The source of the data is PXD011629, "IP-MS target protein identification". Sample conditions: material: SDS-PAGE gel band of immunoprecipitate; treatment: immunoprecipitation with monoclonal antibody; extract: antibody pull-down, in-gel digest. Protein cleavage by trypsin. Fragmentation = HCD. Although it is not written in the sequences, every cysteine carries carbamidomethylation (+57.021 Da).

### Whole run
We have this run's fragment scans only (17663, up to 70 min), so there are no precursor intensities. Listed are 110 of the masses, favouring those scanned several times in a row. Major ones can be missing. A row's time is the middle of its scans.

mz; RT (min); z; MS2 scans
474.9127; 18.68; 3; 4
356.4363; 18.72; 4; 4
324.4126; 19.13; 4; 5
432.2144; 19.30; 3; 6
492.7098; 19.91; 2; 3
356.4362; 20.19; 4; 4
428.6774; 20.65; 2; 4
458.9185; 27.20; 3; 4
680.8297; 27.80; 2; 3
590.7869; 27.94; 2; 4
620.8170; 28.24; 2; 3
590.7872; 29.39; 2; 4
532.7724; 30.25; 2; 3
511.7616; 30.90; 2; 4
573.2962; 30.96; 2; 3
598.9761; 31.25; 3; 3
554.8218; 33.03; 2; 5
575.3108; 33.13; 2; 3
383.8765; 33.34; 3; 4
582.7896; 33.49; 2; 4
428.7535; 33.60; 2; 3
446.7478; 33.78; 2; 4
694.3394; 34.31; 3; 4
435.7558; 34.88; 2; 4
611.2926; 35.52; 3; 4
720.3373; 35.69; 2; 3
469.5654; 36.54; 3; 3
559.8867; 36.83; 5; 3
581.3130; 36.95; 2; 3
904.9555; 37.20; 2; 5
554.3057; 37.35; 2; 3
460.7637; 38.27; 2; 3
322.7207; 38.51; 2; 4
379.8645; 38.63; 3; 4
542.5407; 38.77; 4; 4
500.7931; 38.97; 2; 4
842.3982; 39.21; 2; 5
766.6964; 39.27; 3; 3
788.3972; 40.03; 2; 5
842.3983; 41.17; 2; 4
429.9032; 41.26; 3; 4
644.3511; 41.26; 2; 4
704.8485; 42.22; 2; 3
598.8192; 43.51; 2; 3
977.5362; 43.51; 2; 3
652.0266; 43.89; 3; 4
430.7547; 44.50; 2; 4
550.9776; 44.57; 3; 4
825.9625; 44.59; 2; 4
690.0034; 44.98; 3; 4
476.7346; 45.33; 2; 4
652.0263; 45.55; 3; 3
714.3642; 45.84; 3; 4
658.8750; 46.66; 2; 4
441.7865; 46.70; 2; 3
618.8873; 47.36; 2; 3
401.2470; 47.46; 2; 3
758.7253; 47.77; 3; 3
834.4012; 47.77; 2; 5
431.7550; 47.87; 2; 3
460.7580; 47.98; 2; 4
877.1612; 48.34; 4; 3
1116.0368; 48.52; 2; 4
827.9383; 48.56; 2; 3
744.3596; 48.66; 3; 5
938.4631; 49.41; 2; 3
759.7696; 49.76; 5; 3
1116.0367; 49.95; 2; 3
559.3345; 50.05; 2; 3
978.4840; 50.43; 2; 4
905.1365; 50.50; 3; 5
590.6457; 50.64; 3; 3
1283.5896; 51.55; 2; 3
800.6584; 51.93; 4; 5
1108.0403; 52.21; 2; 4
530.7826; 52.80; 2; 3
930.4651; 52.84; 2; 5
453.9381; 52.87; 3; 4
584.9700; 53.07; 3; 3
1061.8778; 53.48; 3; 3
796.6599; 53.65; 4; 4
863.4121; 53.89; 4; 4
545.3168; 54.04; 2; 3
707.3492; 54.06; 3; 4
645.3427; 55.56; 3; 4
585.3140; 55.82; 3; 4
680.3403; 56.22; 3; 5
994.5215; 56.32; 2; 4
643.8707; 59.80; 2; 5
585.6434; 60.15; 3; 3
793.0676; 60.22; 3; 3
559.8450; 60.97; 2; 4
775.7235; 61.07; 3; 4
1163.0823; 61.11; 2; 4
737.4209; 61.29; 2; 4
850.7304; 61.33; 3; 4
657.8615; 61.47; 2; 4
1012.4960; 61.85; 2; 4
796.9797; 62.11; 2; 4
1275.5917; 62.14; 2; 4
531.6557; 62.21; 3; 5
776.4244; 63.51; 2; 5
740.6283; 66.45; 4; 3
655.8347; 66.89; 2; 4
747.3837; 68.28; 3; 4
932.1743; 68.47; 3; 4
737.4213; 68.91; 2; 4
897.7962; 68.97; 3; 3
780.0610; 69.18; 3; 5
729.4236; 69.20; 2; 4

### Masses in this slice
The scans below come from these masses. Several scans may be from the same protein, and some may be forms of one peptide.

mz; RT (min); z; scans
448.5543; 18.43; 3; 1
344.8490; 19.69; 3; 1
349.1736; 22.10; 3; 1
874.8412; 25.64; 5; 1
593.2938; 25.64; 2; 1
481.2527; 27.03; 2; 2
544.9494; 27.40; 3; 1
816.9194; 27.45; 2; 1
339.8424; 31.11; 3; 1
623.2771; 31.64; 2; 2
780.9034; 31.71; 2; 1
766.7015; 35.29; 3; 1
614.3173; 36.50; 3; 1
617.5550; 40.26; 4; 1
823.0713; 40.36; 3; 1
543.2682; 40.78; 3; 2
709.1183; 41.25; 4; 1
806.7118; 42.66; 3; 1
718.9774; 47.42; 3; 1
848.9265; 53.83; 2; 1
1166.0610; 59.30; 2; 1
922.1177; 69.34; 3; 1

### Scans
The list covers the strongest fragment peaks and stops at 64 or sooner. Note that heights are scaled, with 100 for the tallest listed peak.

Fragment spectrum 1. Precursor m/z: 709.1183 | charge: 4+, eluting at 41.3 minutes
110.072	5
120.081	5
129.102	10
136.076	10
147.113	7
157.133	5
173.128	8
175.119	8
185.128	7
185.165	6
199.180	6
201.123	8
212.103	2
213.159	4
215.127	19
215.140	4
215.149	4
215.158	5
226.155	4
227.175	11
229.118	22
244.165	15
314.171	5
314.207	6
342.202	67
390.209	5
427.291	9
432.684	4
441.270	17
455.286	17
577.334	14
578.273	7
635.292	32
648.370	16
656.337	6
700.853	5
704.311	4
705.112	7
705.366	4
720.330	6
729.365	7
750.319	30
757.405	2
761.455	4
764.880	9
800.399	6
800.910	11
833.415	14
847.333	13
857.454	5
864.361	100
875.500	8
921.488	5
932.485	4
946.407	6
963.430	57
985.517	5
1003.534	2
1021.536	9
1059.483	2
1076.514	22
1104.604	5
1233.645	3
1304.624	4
Match: RLEEQHAQQLSLLIAEQEREQER (0.90)
From: Centriolar coiled-coil protein of 110 kDa (CCP110, O43303, Homo sapiens)
Peaks accounted for: [(175.119, "y(1)"), (700.853, "y(11)++"), (757.405, "y(12)++"), (800.910, "y(13)++"), (857.454, "y(14)++"), (921.488, "y(15)++"), (985.517, "y(16)++"), (656.337, "b(5)"), (1233.645, "b(10)"), (110.072, "imm(H)")]
Further peaks fit a co-eluting peptide: LAETQNIAPSFVK (2+, m/z 709.39): y(1) 147.113, b(2) 185.128, b(3) 314.171, y(5) 577.334, y(6) 648.370, y(7) 761.455, y(8) 875.500, y(10) 1104.604

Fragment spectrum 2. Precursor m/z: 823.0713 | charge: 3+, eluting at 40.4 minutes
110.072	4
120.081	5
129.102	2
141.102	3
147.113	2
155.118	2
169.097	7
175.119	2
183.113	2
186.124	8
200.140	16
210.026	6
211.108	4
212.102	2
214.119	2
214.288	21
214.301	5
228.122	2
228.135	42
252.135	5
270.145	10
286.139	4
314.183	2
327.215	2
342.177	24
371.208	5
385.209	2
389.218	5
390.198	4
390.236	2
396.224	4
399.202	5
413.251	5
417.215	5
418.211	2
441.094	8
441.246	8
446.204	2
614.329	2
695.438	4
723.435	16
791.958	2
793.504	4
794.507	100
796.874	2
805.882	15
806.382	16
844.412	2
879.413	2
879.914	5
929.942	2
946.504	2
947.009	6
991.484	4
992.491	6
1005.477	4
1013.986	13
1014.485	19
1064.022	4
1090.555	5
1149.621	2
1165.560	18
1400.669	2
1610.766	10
Match: NLNVPATFPNSFPSHTEHSTAAK (0.99)
From: Centriolar coiled-coil protein of 110 kDa (CCP110, O43303, Homo sapiens)
Peaks accounted for: [(147.113, "y(1)"), (390.236, "y(4)"), (614.329, "y(6)"), (844.412, "y(8)"), (1165.560, "y(11)"), (1610.766, "y(15)"), (805.882, "y(15)++"), (879.413, "y(16)++"), (929.942, "y(17)++"), (1013.986, "y(19)++"), (228.135, "b(2)"), (342.177, "b(3)"), (441.246, "b(4)"), (129.102, "y(1)-H2O"), (796.874, "y(15)-H2O++"), (1005.477, "y(19)-NH3++"), (211.108, "b(2)-NH3"), (200.140, "a(2)"), (314.183, "a(3)"), (413.251, "a(4)"), (252.135, "internal PAT-H2O"), (270.145, "internal PAT"), (417.215, "internal PATF"), (446.204, "internal FPNS"), (110.072, "imm(H)"), (120.081, "imm(F)"), (806.382, "y(15)++ isotope"), (1014.485, "y(19)++ isotope")]

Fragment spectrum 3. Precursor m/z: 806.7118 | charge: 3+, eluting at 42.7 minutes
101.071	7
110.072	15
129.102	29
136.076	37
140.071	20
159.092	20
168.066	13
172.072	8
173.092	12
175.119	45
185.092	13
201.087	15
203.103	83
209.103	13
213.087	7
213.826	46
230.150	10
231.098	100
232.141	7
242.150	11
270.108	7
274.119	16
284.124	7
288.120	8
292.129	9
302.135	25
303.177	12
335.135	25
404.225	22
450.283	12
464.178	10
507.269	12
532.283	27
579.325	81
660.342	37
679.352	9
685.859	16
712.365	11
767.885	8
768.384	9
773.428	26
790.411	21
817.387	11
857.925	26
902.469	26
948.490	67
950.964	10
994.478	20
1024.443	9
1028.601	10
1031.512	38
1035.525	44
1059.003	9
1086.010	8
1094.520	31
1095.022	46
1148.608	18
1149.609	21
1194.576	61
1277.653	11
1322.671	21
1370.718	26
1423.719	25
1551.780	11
Match: TEAESWYQTKYEELQQTAGR (0.99)
From: Keratin, type II cytoskeletal 5 (KRT5, P13647, Homo sapiens) (or a close relative), a common contaminant
Peaks accounted for: [(175.119, "y(1)"), (232.141, "y(2)"), (303.177, "y(3)"), (404.225, "y(4)"), (532.283, "y(5)"), (660.342, "y(6)"), (773.428, "y(7)"), (902.469, "y(8)"), (1031.512, "y(9)"), (1194.576, "y(10)"), (1322.671, "y(11)"), (1423.719, "y(12)"), (712.365, "y(12)++"), (1551.780, "y(13)"), (857.925, "y(14)++"), (950.964, "y(15)++"), (994.478, "y(16)++"), (1059.003, "y(17)++"), (1094.520, "y(18)++"), (231.098, "b(2)"), (302.135, "b(3)"), (767.885, "y(13)-NH3++"), (1086.010, "y(18)-NH3++"), (213.087, "b(2)-H2O"), (284.124, "b(3)-H2O"), (203.103, "a(2)"), (173.092, "internal TA"), (201.087, "internal EA"), (230.150, "internal TK"), (242.150, "internal LQ"), (270.108, "internal AES-H2O"), (274.119, "internal SW"), (288.120, "internal AES"), (292.129, "internal YQ"), (101.071, "imm(Q)"), (136.076, "imm(Y)"), (159.092, "imm(W)"), (768.384, "y(13)-NH3++ isotope"), (1095.022, "y(18)++ isotope")]

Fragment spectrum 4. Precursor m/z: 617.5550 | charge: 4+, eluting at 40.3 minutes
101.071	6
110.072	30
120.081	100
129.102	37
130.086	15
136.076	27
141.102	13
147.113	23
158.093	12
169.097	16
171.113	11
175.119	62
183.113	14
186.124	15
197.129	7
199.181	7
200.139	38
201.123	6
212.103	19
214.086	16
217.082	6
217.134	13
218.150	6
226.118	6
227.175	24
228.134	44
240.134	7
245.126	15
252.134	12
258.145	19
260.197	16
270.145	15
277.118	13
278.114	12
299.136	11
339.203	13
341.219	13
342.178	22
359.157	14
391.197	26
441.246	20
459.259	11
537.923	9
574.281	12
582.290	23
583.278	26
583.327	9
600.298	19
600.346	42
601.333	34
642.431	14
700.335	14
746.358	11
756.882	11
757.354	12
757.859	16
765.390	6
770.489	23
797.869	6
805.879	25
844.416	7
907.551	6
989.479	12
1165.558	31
The same neutral mass as scan 2, in a different charge state and at about the same time. The peaks in common include scan 2's b(2), b(3), b(4), y(1), y(8), y(11) and y(15)++.
Match: NLNVPATFPNSFPSHTEHSTAAK (0.90)
From: Centriolar coiled-coil protein of 110 kDa (CCP110, O43303, Homo sapiens)
Peaks accounted for: [(147.113, "y(1)"), (218.150, "y(2)"), (844.416, "y(8)"), (1165.558, "y(11)"), (583.278, "y(11)++"), (700.335, "y(13)++"), (757.354, "y(14)++"), (805.879, "y(15)++"), (228.134, "b(2)"), (342.178, "b(3)"), (441.246, "b(4)"), (129.102, "y(1)-H2O"), (130.086, "y(1)-NH3"), (201.123, "y(2)-NH3"), (459.259, "y(5)-H2O"), (574.281, "y(11)-H2O++"), (200.139, "a(2)"), (252.134, "internal PAT-H2O"), (270.145, "internal PAT"), (299.136, "internal PNS"), (110.072, "imm(H)"), (120.081, "imm(F)"), (757.859, "y(14)++ isotope")]

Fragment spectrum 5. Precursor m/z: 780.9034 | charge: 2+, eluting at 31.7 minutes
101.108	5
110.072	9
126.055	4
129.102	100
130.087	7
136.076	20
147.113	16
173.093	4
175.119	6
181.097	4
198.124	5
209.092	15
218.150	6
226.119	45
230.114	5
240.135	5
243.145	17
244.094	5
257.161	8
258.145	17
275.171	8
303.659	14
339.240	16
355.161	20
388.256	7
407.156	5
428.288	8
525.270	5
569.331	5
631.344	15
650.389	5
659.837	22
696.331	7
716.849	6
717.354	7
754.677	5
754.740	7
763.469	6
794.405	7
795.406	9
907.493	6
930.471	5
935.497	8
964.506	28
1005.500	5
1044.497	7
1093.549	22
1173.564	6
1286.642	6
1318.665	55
Match: KNPQEGLYNELQK (0.99)
From: T-cell surface glycoprotein CD3 zeta chain (CD247, P20963, Homo sapiens)
Peaks accounted for: [(147.113, "y(1)"), (275.171, "y(2)"), (388.256, "y(3)"), (631.344, "y(5)"), (794.405, "y(6)"), (907.493, "y(7)"), (964.506, "y(8)"), (1093.549, "y(9)"), (1318.665, "y(11)"), (659.837, "y(11)++"), (716.849, "y(12)++"), (243.145, "b(2)"), (930.471, "b(8)"), (1044.497, "b(9)"), (1173.564, "b(10)"), (1286.642, "b(11)"), (129.102, "y(1)-H2O"), (130.087, "y(1)-NH3"), (257.161, "y(2)-H2O"), (258.145, "y(2)-NH3"), (226.119, "b(2)-NH3"), (101.108, "a(1)"), (244.094, "internal NE"), (355.161, "internal PQE"), (407.156, "internal YNE"), (525.270, "internal PQEGL"), (136.076, "imm(Y)"), (717.354, "y(12)++ isotope")]

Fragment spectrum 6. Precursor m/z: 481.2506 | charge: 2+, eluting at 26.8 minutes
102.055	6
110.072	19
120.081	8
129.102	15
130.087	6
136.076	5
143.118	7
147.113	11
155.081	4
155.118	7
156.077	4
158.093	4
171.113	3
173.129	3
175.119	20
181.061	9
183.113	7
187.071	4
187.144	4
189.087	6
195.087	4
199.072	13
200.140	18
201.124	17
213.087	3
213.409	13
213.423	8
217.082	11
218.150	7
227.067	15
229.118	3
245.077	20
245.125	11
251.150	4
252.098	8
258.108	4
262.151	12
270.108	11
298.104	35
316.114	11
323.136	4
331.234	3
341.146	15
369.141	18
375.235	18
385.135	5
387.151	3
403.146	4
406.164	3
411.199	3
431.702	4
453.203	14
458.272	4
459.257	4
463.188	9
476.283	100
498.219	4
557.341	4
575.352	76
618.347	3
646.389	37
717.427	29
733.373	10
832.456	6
Match: EDAALSISR (0.99)
From: ATP-binding cassette sub-family A member 10 (ABCA10, Q8WWZ4, Homo sapiens)
Peaks accounted for: [(175.119, "y(1)"), (262.151, "y(2)"), (375.235, "y(3)"), (575.352, "y(5)"), (646.389, "y(6)"), (717.427, "y(7)"), (832.456, "y(8)"), (245.077, "b(2)"), (316.114, "b(3)"), (387.151, "b(4)"), (158.093, "y(1)-NH3"), (245.125, "y(2)-NH3"), (557.341, "y(5)-H2O"), (227.067, "b(2)-H2O"), (298.104, "b(3)-H2O"), (369.141, "b(4)-H2O"), (102.055, "a(1)"), (217.082, "a(2)"), (173.129, "internal LS-CO"), (183.113, "internal LS-H2O"), (187.071, "internal DA"), (201.124, "internal LS"), (258.108, "internal DAA")]

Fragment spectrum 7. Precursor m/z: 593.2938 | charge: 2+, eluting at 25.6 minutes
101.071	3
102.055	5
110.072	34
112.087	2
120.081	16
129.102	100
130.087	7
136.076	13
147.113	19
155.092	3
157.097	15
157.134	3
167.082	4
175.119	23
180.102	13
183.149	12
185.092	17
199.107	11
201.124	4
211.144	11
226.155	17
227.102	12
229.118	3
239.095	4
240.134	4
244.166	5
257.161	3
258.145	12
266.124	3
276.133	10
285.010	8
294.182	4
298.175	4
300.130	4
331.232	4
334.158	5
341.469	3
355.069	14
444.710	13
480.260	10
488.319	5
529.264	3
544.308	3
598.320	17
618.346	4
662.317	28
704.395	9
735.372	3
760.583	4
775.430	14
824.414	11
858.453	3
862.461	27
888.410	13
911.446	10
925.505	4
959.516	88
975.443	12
Match: LPSPEPSM(ox)SPK (0.99)
From: Centriolar coiled-coil protein of 110 kDa (CCP110, O43303, Homo sapiens)
Peaks accounted for: [(147.113, "y(1)"), (244.166, "y(2)"), (662.317, "y(6)"), (888.410, "y(8)"), (444.710, "y(8)++"), (975.443, "y(9)"), (211.144, "b(2)"), (298.175, "b(3)"), (129.102, "y(1)-H2O"), (130.087, "y(1)-NH3"), (226.155, "y(2)-H2O"), (598.320, "y(6)-CH4SO"), (824.414, "y(8)-CH4SO"), (911.446, "y(9)-CH4SO"), (183.149, "a(2)"), (102.055, "imm(E)")]

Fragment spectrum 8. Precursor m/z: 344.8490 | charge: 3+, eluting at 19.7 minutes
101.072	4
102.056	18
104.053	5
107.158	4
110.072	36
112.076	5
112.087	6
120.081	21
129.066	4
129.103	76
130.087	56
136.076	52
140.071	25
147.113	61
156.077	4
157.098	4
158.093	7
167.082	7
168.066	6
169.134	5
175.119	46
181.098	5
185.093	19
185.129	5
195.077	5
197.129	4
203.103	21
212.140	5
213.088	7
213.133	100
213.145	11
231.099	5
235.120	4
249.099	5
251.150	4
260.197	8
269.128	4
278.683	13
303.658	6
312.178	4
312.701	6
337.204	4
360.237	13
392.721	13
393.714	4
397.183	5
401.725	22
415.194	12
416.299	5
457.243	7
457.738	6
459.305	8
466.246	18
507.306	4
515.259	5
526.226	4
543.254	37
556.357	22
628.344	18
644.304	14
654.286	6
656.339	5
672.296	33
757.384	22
Match: TEEREQIK (0.90)
From: Keratin, type II cytoskeletal 5 (KRT5, P13647, Homo sapiens) (or a close relative), a common contaminant
Peaks accounted for: [(147.113, "y(1)"), (260.197, "y(2)"), (337.204, "y(5)++"), (401.725, "y(6)++"), (466.246, "y(7)++"), (231.099, "b(2)"), (129.103, "y(1)-H2O"), (130.087, "y(1)-NH3"), (392.721, "y(6)-H2O++"), (457.243, "y(7)-H2O++"), (457.738, "y(7)-NH3++"), (213.088, "b(2)-H2O"), (203.103, "a(2)"), (397.183, "internal EER-H2O"), (415.194, "internal EER"), (543.254, "internal EREQ"), (101.072, "imm(Q)"), (102.056, "imm(E)"), (112.087, "imm(R-NH3)")]

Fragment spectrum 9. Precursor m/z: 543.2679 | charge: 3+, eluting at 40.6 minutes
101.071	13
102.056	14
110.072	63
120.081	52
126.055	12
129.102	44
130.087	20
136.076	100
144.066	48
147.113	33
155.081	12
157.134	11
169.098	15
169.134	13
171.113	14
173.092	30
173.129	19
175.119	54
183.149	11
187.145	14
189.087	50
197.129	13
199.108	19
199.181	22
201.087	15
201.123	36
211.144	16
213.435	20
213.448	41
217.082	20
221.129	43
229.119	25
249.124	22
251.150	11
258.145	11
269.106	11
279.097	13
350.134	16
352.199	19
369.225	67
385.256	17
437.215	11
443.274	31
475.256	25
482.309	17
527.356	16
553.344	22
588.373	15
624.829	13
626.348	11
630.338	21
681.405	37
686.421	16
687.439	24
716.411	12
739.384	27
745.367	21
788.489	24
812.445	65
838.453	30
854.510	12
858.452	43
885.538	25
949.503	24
Match: DTYDALHMQALPPR (0.99)
From: T-cell surface glycoprotein CD3 zeta chain (CD247, P20963, Homo sapiens)
Peaks accounted for: [(175.119, "y(1)"), (369.225, "y(3)"), (482.309, "y(4)"), (553.344, "y(5)"), (681.405, "y(6)"), (812.445, "y(7)"), (949.503, "y(8)"), (475.256, "y(8)++"), (624.829, "y(11)++"), (217.082, "b(2)"), (352.199, "y(3)-NH3"), (189.087, "a(2)"), (350.134, "internal YDA"), (437.215, "internal DALH"), (101.071, "imm(Q)"), (110.072, "imm(H)"), (136.076, "imm(Y)")]
Further peaks fit a co-eluting peptide: VELDNMPLR (2+, m/z 543.78): b(2) 229.119, y(3) 385.256, y(5) 630.338, y(6) 745.367, y(7) 858.452

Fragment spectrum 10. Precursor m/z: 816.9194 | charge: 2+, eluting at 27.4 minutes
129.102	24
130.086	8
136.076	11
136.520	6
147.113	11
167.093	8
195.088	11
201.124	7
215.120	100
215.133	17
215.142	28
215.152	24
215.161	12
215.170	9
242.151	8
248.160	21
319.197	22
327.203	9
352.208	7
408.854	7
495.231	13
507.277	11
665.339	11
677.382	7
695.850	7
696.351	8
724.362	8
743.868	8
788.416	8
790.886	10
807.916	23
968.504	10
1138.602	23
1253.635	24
Match: GKGHDGLYQGLSTATK (0.99)
From: T-cell surface glycoprotein CD3 zeta chain (CD247, P20963, Homo sapiens)
Peaks accounted for: [(147.113, "y(1)"), (248.160, "y(2)"), (319.197, "y(3)"), (507.277, "y(5)"), (677.382, "y(7)"), (968.504, "y(9)"), (1138.602, "y(11)"), (1253.635, "y(12)"), (695.850, "y(13)++"), (724.362, "y(14)++"), (788.416, "y(15)++"), (495.231, "b(5)"), (665.339, "b(7)"), (743.868, "b(15)++"), (129.102, "y(1)-H2O"), (130.086, "y(1)-NH3"), (215.152, "a(3)"), (807.916, "precursor-H2O++"), (167.093, "internal GH-CO"), (195.088, "internal GH"), (201.124, "internal LS"), (136.076, "imm(Y)"), (696.351, "y(13)++ isotope")]

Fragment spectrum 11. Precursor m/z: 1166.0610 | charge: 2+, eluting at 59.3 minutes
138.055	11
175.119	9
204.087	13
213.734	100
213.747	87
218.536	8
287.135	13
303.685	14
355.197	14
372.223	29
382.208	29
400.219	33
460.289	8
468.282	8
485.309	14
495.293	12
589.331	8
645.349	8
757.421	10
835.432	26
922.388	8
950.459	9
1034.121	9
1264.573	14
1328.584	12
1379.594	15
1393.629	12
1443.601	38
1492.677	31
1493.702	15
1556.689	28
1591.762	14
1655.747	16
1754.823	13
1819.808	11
Match: GTGALIYVIDAQDDYM(ox)EALTR (0.90)
From: Ras-related GTP-binding protein C (RRAGC, Q9HB90, Homo sapiens)
Peaks accounted for: [(175.119, "y(1)"), (460.289, "y(4)"), (589.331, "y(5)"), (1328.584, "y(11)"), (1443.601, "y(12)"), (1556.689, "y(13)"), (1655.747, "y(14)"), (287.135, "b(4)"), (400.219, "b(5)"), (372.223, "y(3)-NH3"), (835.432, "y(7)-CH4SO"), (950.459, "y(8)-CH4SO"), (1264.573, "y(11)-CH4SO"), (1591.762, "y(14)-CH4SO"), (1754.823, "y(15)-CH4SO"), (382.208, "b(5)-H2O"), (495.293, "b(6)-H2O"), (757.421, "b(8)-H2O")]

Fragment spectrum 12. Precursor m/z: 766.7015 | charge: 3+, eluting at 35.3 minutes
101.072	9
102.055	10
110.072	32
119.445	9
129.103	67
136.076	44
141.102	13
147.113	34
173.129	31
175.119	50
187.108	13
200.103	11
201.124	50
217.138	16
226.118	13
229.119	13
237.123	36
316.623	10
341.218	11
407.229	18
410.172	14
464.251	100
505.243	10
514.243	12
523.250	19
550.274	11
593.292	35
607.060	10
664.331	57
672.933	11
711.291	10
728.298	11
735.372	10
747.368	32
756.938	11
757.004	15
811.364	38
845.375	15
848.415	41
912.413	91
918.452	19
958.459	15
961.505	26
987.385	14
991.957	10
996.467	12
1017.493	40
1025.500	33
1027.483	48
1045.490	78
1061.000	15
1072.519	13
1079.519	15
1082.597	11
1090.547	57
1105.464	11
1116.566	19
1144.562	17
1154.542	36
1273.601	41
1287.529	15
Match: LSVSGRDENSVELTM(ox)AEGPYK (0.99)
From: Neutral alpha-glucosidase AB (GANAB, Q14697, Homo sapiens)
Peaks accounted for: [(147.113, "y(1)"), (407.229, "y(3)"), (464.251, "y(4)"), (593.292, "y(5)"), (664.331, "y(6)"), (811.364, "y(7)"), (912.413, "y(8)"), (1025.500, "y(9)"), (1154.542, "y(10)"), (201.124, "b(2)"), (958.459, "b(9)"), (1045.490, "b(10)"), (523.250, "b(10)++"), (1144.562, "b(11)"), (1273.601, "b(12)"), (129.103, "y(1)-H2O"), (747.368, "y(7)-CH4SO"), (848.415, "y(8)-CH4SO"), (961.505, "y(9)-CH4SO"), (1090.547, "y(10)-CH4SO"), (1027.483, "b(10)-H2O"), (514.243, "b(10)-H2O++"), (735.372, "b(14)-H2O++"), (173.129, "a(2)"), (1017.493, "a(10)"), (1116.566, "a(11)"), (187.108, "internal SV"), (229.119, "internal VE"), (102.055, "imm(E)"), (136.076, "imm(Y)")]

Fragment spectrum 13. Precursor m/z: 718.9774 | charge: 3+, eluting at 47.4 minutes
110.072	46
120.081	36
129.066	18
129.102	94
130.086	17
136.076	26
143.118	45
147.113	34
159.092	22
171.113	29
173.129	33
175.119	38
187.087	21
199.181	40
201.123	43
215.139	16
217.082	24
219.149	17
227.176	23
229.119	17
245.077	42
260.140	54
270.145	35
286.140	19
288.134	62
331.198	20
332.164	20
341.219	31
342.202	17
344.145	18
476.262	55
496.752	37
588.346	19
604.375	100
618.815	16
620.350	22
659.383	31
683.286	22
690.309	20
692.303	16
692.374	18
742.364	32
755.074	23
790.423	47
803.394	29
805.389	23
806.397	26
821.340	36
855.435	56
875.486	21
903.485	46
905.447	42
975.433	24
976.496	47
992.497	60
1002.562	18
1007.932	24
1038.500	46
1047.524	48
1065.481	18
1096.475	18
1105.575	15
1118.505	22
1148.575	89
Match: AVDEVFESCFNDHEPFGR (0.90)
From: Mitochondrial inner membrane protease ATP23 homolog (ATP23, Q9Y6H3, Homo sapiens)
Peaks accounted for: [(175.119, "y(1)"), (476.262, "y(4)"), (742.364, "y(6)"), (1118.505, "y(9)"), (683.286, "y(11)++"), (821.340, "y(13)++"), (171.113, "b(2)"), (286.140, "b(3)"), (143.118, "a(2)"), (110.072, "imm(H)"), (120.081, "imm(F)")]

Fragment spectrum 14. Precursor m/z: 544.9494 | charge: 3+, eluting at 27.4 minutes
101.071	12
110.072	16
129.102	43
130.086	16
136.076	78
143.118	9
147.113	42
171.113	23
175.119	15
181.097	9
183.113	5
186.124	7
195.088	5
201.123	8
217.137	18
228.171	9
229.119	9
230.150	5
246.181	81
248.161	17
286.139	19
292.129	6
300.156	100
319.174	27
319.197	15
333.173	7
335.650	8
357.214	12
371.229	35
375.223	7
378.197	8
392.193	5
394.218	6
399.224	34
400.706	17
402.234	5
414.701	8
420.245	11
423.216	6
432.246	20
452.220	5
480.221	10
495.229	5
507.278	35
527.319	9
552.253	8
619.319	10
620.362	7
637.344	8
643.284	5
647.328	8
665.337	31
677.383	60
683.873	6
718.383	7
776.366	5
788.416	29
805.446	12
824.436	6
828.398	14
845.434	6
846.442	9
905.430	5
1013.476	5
Same neutral mass as scan 10, in a different charge state and at about the same time. Recurring here: that scan's b(5), b(7), y(1), y(2), y(3), y(5), y(7) and y(15)++.
Match: GKGHDGLYQGLSTATK (0.99)
From: T-cell surface glycoprotein CD3 zeta chain (CD247, P20963, Homo sapiens)
Peaks accounted for: [(147.113, "y(1)"), (248.161, "y(2)"), (319.197, "y(3)"), (420.245, "y(4)"), (507.278, "y(5)"), (620.362, "y(6)"), (677.383, "y(7)"), (805.446, "y(8)"), (788.416, "y(15)++"), (186.124, "b(2)"), (495.229, "b(5)"), (552.253, "b(6)"), (665.337, "b(7)"), (333.173, "b(7)++"), (828.398, "b(8)"), (414.701, "b(8)++"), (1013.476, "b(10)"), (129.102, "y(1)-H2O"), (130.086, "y(1)-NH3"), (230.150, "y(2)-H2O"), (402.234, "y(4)-H2O"), (394.218, "y(8)-H2O++"), (647.328, "b(7)-H2O"), (637.344, "a(7)"), (143.118, "internal GL-CO"), (171.113, "internal GL"), (183.113, "internal LS-H2O"), (195.088, "internal GH"), (201.123, "internal LS"), (286.139, "internal DGL"), (292.129, "internal YQ"), (101.071, "imm(Q)"), (110.072, "imm(H)"), (136.076, "imm(Y)")]

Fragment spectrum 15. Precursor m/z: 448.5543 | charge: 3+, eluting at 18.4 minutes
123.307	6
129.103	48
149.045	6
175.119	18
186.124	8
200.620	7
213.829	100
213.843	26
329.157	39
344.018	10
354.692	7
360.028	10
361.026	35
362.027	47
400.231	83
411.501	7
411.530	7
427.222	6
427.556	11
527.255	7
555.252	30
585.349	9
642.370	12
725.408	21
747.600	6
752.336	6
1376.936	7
Match: GRDPEM(ox)GGKPQR (0.99)
From: T-cell surface glycoprotein CD3 zeta chain (CD247, P20963, Homo sapiens)
Peaks accounted for: [(175.119, "y(1)"), (400.231, "y(3)"), (200.620, "y(3)++"), (585.349, "y(5)"), (642.370, "y(6)"), (329.157, "b(3)"), (555.252, "b(5)"), (725.408, "y(7)-CH4SO"), (752.336, "b(8)-CH4SO"), (527.255, "a(5)"), (427.222, "precursor-CH4SO+++")]

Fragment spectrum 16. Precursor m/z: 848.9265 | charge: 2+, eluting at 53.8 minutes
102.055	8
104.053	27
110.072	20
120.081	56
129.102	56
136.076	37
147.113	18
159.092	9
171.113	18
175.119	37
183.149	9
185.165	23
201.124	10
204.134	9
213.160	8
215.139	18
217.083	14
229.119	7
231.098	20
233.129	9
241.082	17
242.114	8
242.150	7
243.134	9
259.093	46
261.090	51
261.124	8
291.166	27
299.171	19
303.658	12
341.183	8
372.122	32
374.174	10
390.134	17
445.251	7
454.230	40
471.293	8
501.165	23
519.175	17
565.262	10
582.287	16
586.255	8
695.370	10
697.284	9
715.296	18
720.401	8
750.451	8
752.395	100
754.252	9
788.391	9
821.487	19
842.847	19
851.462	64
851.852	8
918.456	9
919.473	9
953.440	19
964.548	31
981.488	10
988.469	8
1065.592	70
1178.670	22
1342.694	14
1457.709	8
Match: EEMELTLVGLQYSGK (0.99)
From: ADP-ribosylation factor-like protein 8B (ARL8B, Q9NVJ2, Homo sapiens) (or a close relative)
Peaks accounted for: [(147.113, "y(1)"), (204.134, "y(2)"), (291.166, "y(3)"), (454.230, "y(4)"), (582.287, "y(5)"), (695.370, "y(6)"), (752.395, "y(7)"), (851.462, "y(8)"), (964.548, "y(9)"), (1065.592, "y(10)"), (1178.670, "y(11)"), (259.093, "b(2)"), (390.134, "b(3)"), (519.175, "b(4)"), (129.102, "y(1)-H2O"), (565.262, "y(5)-NH3"), (241.082, "b(2)-H2O"), (372.122, "b(3)-H2O"), (501.165, "b(4)-H2O"), (715.296, "b(6)-H2O"), (102.055, "a(1)"), (231.098, "a(2)"), (171.113, "internal GL"), (185.165, "internal LV-CO"), (213.160, "internal LV"), (215.139, "internal LT"), (242.150, "internal LQ"), (243.134, "internal EL"), (261.090, "internal EM"), (299.171, "internal GLQ"), (374.174, "internal MEL"), (104.053, "imm(M)"), (136.076, "imm(Y)")]

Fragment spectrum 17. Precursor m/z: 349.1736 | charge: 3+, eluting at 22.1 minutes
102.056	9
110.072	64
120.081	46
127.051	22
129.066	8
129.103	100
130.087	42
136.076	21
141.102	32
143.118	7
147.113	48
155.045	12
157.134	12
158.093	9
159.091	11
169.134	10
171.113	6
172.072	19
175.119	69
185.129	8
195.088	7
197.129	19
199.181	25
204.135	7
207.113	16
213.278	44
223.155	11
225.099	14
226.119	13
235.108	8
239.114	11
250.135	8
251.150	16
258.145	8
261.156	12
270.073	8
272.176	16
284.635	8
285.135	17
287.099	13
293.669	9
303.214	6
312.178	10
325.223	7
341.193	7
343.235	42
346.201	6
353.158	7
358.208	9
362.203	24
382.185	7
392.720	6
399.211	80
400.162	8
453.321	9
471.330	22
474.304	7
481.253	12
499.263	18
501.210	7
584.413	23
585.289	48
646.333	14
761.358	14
Match: LGNDFHTNK (0.99)
From: Small ribosomal subunit protein eS17 (RPS17, P08708, Homo sapiens)
Peaks accounted for: [(147.113, "y(1)"), (261.156, "y(2)"), (362.203, "y(3)"), (499.263, "y(4)"), (250.135, "y(4)++"), (646.333, "y(5)"), (761.358, "y(6)"), (171.113, "b(2)"), (129.103, "y(1)-H2O"), (130.087, "y(1)-NH3"), (481.253, "y(4)-H2O"), (143.118, "a(2)"), (287.099, "internal GND"), (353.158, "internal HTN"), (400.162, "internal DFH"), (501.210, "internal DFHT"), (110.072, "imm(H)"), (120.081, "imm(F)")]

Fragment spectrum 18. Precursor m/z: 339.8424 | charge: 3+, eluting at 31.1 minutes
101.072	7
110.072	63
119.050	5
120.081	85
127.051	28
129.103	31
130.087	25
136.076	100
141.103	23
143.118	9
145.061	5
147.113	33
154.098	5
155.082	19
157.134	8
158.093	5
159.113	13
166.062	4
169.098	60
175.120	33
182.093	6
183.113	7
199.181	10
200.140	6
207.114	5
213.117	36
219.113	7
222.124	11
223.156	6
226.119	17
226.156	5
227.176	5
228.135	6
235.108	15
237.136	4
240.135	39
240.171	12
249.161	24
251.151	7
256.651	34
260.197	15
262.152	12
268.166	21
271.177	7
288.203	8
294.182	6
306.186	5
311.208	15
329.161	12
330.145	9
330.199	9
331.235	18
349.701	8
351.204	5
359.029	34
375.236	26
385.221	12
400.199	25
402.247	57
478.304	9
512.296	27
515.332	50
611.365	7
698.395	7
Match: GDFSVHISR (0.99)
From: Nucleoside diphosphate kinase, mitochondrial (NME4, O00746, Homo sapiens)
Peaks accounted for: [(175.120, "y(1)"), (262.152, "y(2)"), (375.236, "y(3)"), (512.296, "y(4)"), (256.651, "y(4)++"), (611.365, "y(5)"), (306.186, "y(5)++"), (698.395, "y(6)"), (349.701, "y(6)++"), (158.093, "y(1)-NH3"), (145.061, "a(2)"), (110.072, "imm(H)"), (120.081, "imm(F)")]

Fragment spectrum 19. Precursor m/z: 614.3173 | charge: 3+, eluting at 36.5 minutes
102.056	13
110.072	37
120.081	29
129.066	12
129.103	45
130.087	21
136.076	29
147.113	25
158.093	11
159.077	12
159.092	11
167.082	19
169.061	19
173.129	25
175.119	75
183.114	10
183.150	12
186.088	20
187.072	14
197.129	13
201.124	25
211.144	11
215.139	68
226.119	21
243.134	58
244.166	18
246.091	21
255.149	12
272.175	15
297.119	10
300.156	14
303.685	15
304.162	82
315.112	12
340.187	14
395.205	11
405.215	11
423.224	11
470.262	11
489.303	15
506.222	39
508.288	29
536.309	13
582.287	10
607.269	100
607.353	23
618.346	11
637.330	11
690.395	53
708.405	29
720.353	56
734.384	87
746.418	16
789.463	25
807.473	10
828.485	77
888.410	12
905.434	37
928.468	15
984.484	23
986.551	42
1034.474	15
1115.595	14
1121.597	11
Match: VTHGLVTVEGQLTSDER (0.99)
From: Centriolar coiled-coil protein of 110 kDa (CCP110, O43303, Homo sapiens)
Peaks accounted for: [(175.119, "y(1)"), (304.162, "y(2)"), (506.222, "y(4)"), (607.269, "y(5)"), (720.353, "y(6)"), (905.434, "y(8)"), (1034.474, "y(9)"), (201.124, "b(2)"), (395.205, "b(4)"), (508.288, "b(5)"), (607.353, "b(6)"), (708.405, "b(7)"), (807.473, "b(8)"), (1121.597, "b(11)"), (158.093, "y(1)-NH3"), (888.410, "y(8)-NH3"), (183.114, "b(2)-H2O"), (690.395, "b(7)-H2O"), (789.463, "b(8)-H2O"), (173.129, "a(2)"), (159.077, "internal EG-CO"), (169.061, "internal EG-H2O"), (186.088, "internal GQ"), (187.072, "internal EG"), (197.129, "internal LT-H2O"), (215.139, "internal LT"), (102.056, "imm(E)"), (110.072, "imm(H)")]

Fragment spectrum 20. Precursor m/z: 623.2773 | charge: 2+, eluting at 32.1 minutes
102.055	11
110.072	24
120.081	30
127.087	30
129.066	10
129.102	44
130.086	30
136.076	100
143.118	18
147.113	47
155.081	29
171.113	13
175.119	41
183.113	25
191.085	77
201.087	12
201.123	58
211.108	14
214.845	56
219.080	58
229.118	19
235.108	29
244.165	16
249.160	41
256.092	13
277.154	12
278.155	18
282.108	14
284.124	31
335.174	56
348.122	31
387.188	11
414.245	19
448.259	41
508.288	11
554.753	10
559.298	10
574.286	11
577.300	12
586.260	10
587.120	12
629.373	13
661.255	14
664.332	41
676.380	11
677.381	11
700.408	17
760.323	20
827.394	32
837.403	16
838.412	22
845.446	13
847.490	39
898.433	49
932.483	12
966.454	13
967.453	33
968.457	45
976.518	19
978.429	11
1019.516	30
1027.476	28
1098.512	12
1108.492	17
Match: M(ox)AEAYSEIGMK (0.99)
From: T-cell surface glycoprotein CD3 zeta chain (CD247, P20963, Homo sapiens)
Peaks accounted for: [(147.113, "y(1)"), (278.155, "y(2)"), (335.174, "y(3)"), (448.259, "y(4)"), (577.300, "y(5)"), (664.332, "y(6)"), (827.394, "y(7)"), (898.433, "y(8)"), (1027.476, "y(9)"), (1098.512, "y(10)"), (219.080, "b(2)"), (348.122, "b(3)"), (129.102, "y(1)-H2O"), (130.086, "y(1)-NH3"), (155.081, "b(2)-CH4SO"), (284.124, "b(3)-CH4SO"), (191.085, "a(2)"), (387.188, "internal SEIG"), (102.055, "imm(E)"), (136.076, "imm(Y)")]
Further peaks fit a co-eluting peptide: GIVEFASKPAAR (2+, m/z 623.35): b(2) 171.113, y(1) 175.119, y(4) 414.245, y(6) 629.373, y(7) 700.408, y(9) 976.518

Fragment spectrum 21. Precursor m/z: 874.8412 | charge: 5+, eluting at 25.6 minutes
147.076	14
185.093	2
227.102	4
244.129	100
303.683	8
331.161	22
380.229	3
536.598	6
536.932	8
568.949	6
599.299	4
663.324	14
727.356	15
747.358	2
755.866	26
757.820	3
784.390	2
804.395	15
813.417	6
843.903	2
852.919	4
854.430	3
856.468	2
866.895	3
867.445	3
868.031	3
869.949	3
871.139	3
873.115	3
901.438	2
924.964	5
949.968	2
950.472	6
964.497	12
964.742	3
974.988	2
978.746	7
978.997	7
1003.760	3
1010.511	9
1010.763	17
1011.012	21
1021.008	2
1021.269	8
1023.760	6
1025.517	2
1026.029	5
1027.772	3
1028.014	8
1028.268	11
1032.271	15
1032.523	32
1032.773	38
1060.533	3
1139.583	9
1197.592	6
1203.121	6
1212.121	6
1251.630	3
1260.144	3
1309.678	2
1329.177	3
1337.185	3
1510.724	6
Match: not identified

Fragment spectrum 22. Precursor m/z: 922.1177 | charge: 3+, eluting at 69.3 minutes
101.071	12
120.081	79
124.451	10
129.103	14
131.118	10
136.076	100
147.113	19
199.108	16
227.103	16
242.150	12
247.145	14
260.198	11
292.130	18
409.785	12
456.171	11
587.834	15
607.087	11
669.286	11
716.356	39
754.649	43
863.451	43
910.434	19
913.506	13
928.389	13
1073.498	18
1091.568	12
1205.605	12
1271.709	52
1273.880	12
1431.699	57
Match: LQYDVYQYFLPENDLTEEMLLK (0.90)
From: Transmembrane 7 superfamily member 3 (TM7SF3, Q9NS93, Homo sapiens)
Peaks accounted for: [(147.113, "y(1)"), (260.198, "y(2)"), (863.451, "y(7)"), (1091.568, "y(9)"), (1205.605, "y(10)"), (1431.699, "y(12)"), (716.356, "y(12)++"), (242.150, "b(2)"), (910.434, "b(7)"), (1073.498, "b(8)"), (129.103, "y(1)-H2O"), (199.108, "internal PE-CO"), (227.103, "internal PE"), (292.130, "internal QY"), (456.171, "internal PEND"), (101.071, "imm(Q)"), (120.081, "imm(F)"), (136.076, "imm(Y)")]

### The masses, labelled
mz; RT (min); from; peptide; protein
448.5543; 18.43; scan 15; GRDPEM(ox)GGKPQR; CD247
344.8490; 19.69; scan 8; TEEREQIK; KRT5 of Homo sapiens (or a close relative), a contaminant
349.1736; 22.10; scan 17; LGNDFHTNK; RPS17
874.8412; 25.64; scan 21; not assigned; -
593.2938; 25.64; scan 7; LPSPEPSM(ox)SPK; CCP110
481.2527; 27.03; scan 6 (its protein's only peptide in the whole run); EDAALSISR; ABCA10 (rests on one peptide)
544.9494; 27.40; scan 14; GKGHDGLYQGLSTATK; CD247
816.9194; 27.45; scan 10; GKGHDGLYQGLSTATK; CD247
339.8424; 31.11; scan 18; GDFSVHISR; NME4
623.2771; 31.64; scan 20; M(ox)AEAYSEIGMK; CD247
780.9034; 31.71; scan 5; KNPQEGLYNELQK; CD247
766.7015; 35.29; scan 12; LSVSGRDENSVELTM(ox)AEGPYK; GANAB
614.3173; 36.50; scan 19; VTHGLVTVEGQLTSDER; CCP110
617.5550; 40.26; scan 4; NLNVPATFPNSFPSHTEHSTAAK; CCP110
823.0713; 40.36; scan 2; NLNVPATFPNSFPSHTEHSTAAK; CCP110
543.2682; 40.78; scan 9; DTYDALHMQALPPR; CD247
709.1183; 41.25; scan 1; RLEEQHAQQLSLLIAEQEREQER; CCP110
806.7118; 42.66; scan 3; TEAESWYQTKYEELQQTAGR; KRT5 of Homo sapiens (or a close relative), a contaminant
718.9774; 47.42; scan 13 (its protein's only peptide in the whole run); AVDEVFESCFNDHEPFGR; ATP23 (rests on one peptide)
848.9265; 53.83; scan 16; EEMELTLVGLQYSGK; ARL8B (or a close relative)
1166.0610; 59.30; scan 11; GTGALIYVIDAQDDYM(ox)EALTR; RRAGC
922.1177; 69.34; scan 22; LQYDVYQYFLPENDLTEEMLLK; TM7SF3

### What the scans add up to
- Scans 1, 2, 4, 7 and 19: 4 peptides of Centriolar coiled-coil protein of 110 kDa (CCP110, O43303, Homo sapiens). These scans cover residues 116-138, 364-374, 473-489 and 658-680 of its 1012 residues.
- Scans 3 and 8: 2 peptides of Keratin, type II cytoskeletal 5 (KRT5, P13647, Homo sapiens), a common contaminant. These scans cover residues 166-173 and 355-374 of its 590 residues. 1 of the peptides could also come from a close relative.
- Scans 5, 9, 10, 14, 15 and 20: 5 peptides of T-cell surface glycoprotein CD3 zeta chain (CD247, P20963, Homo sapiens). These scans cover residues 91-102, 104-116, 119-129 and 135-164 of its 164 residues.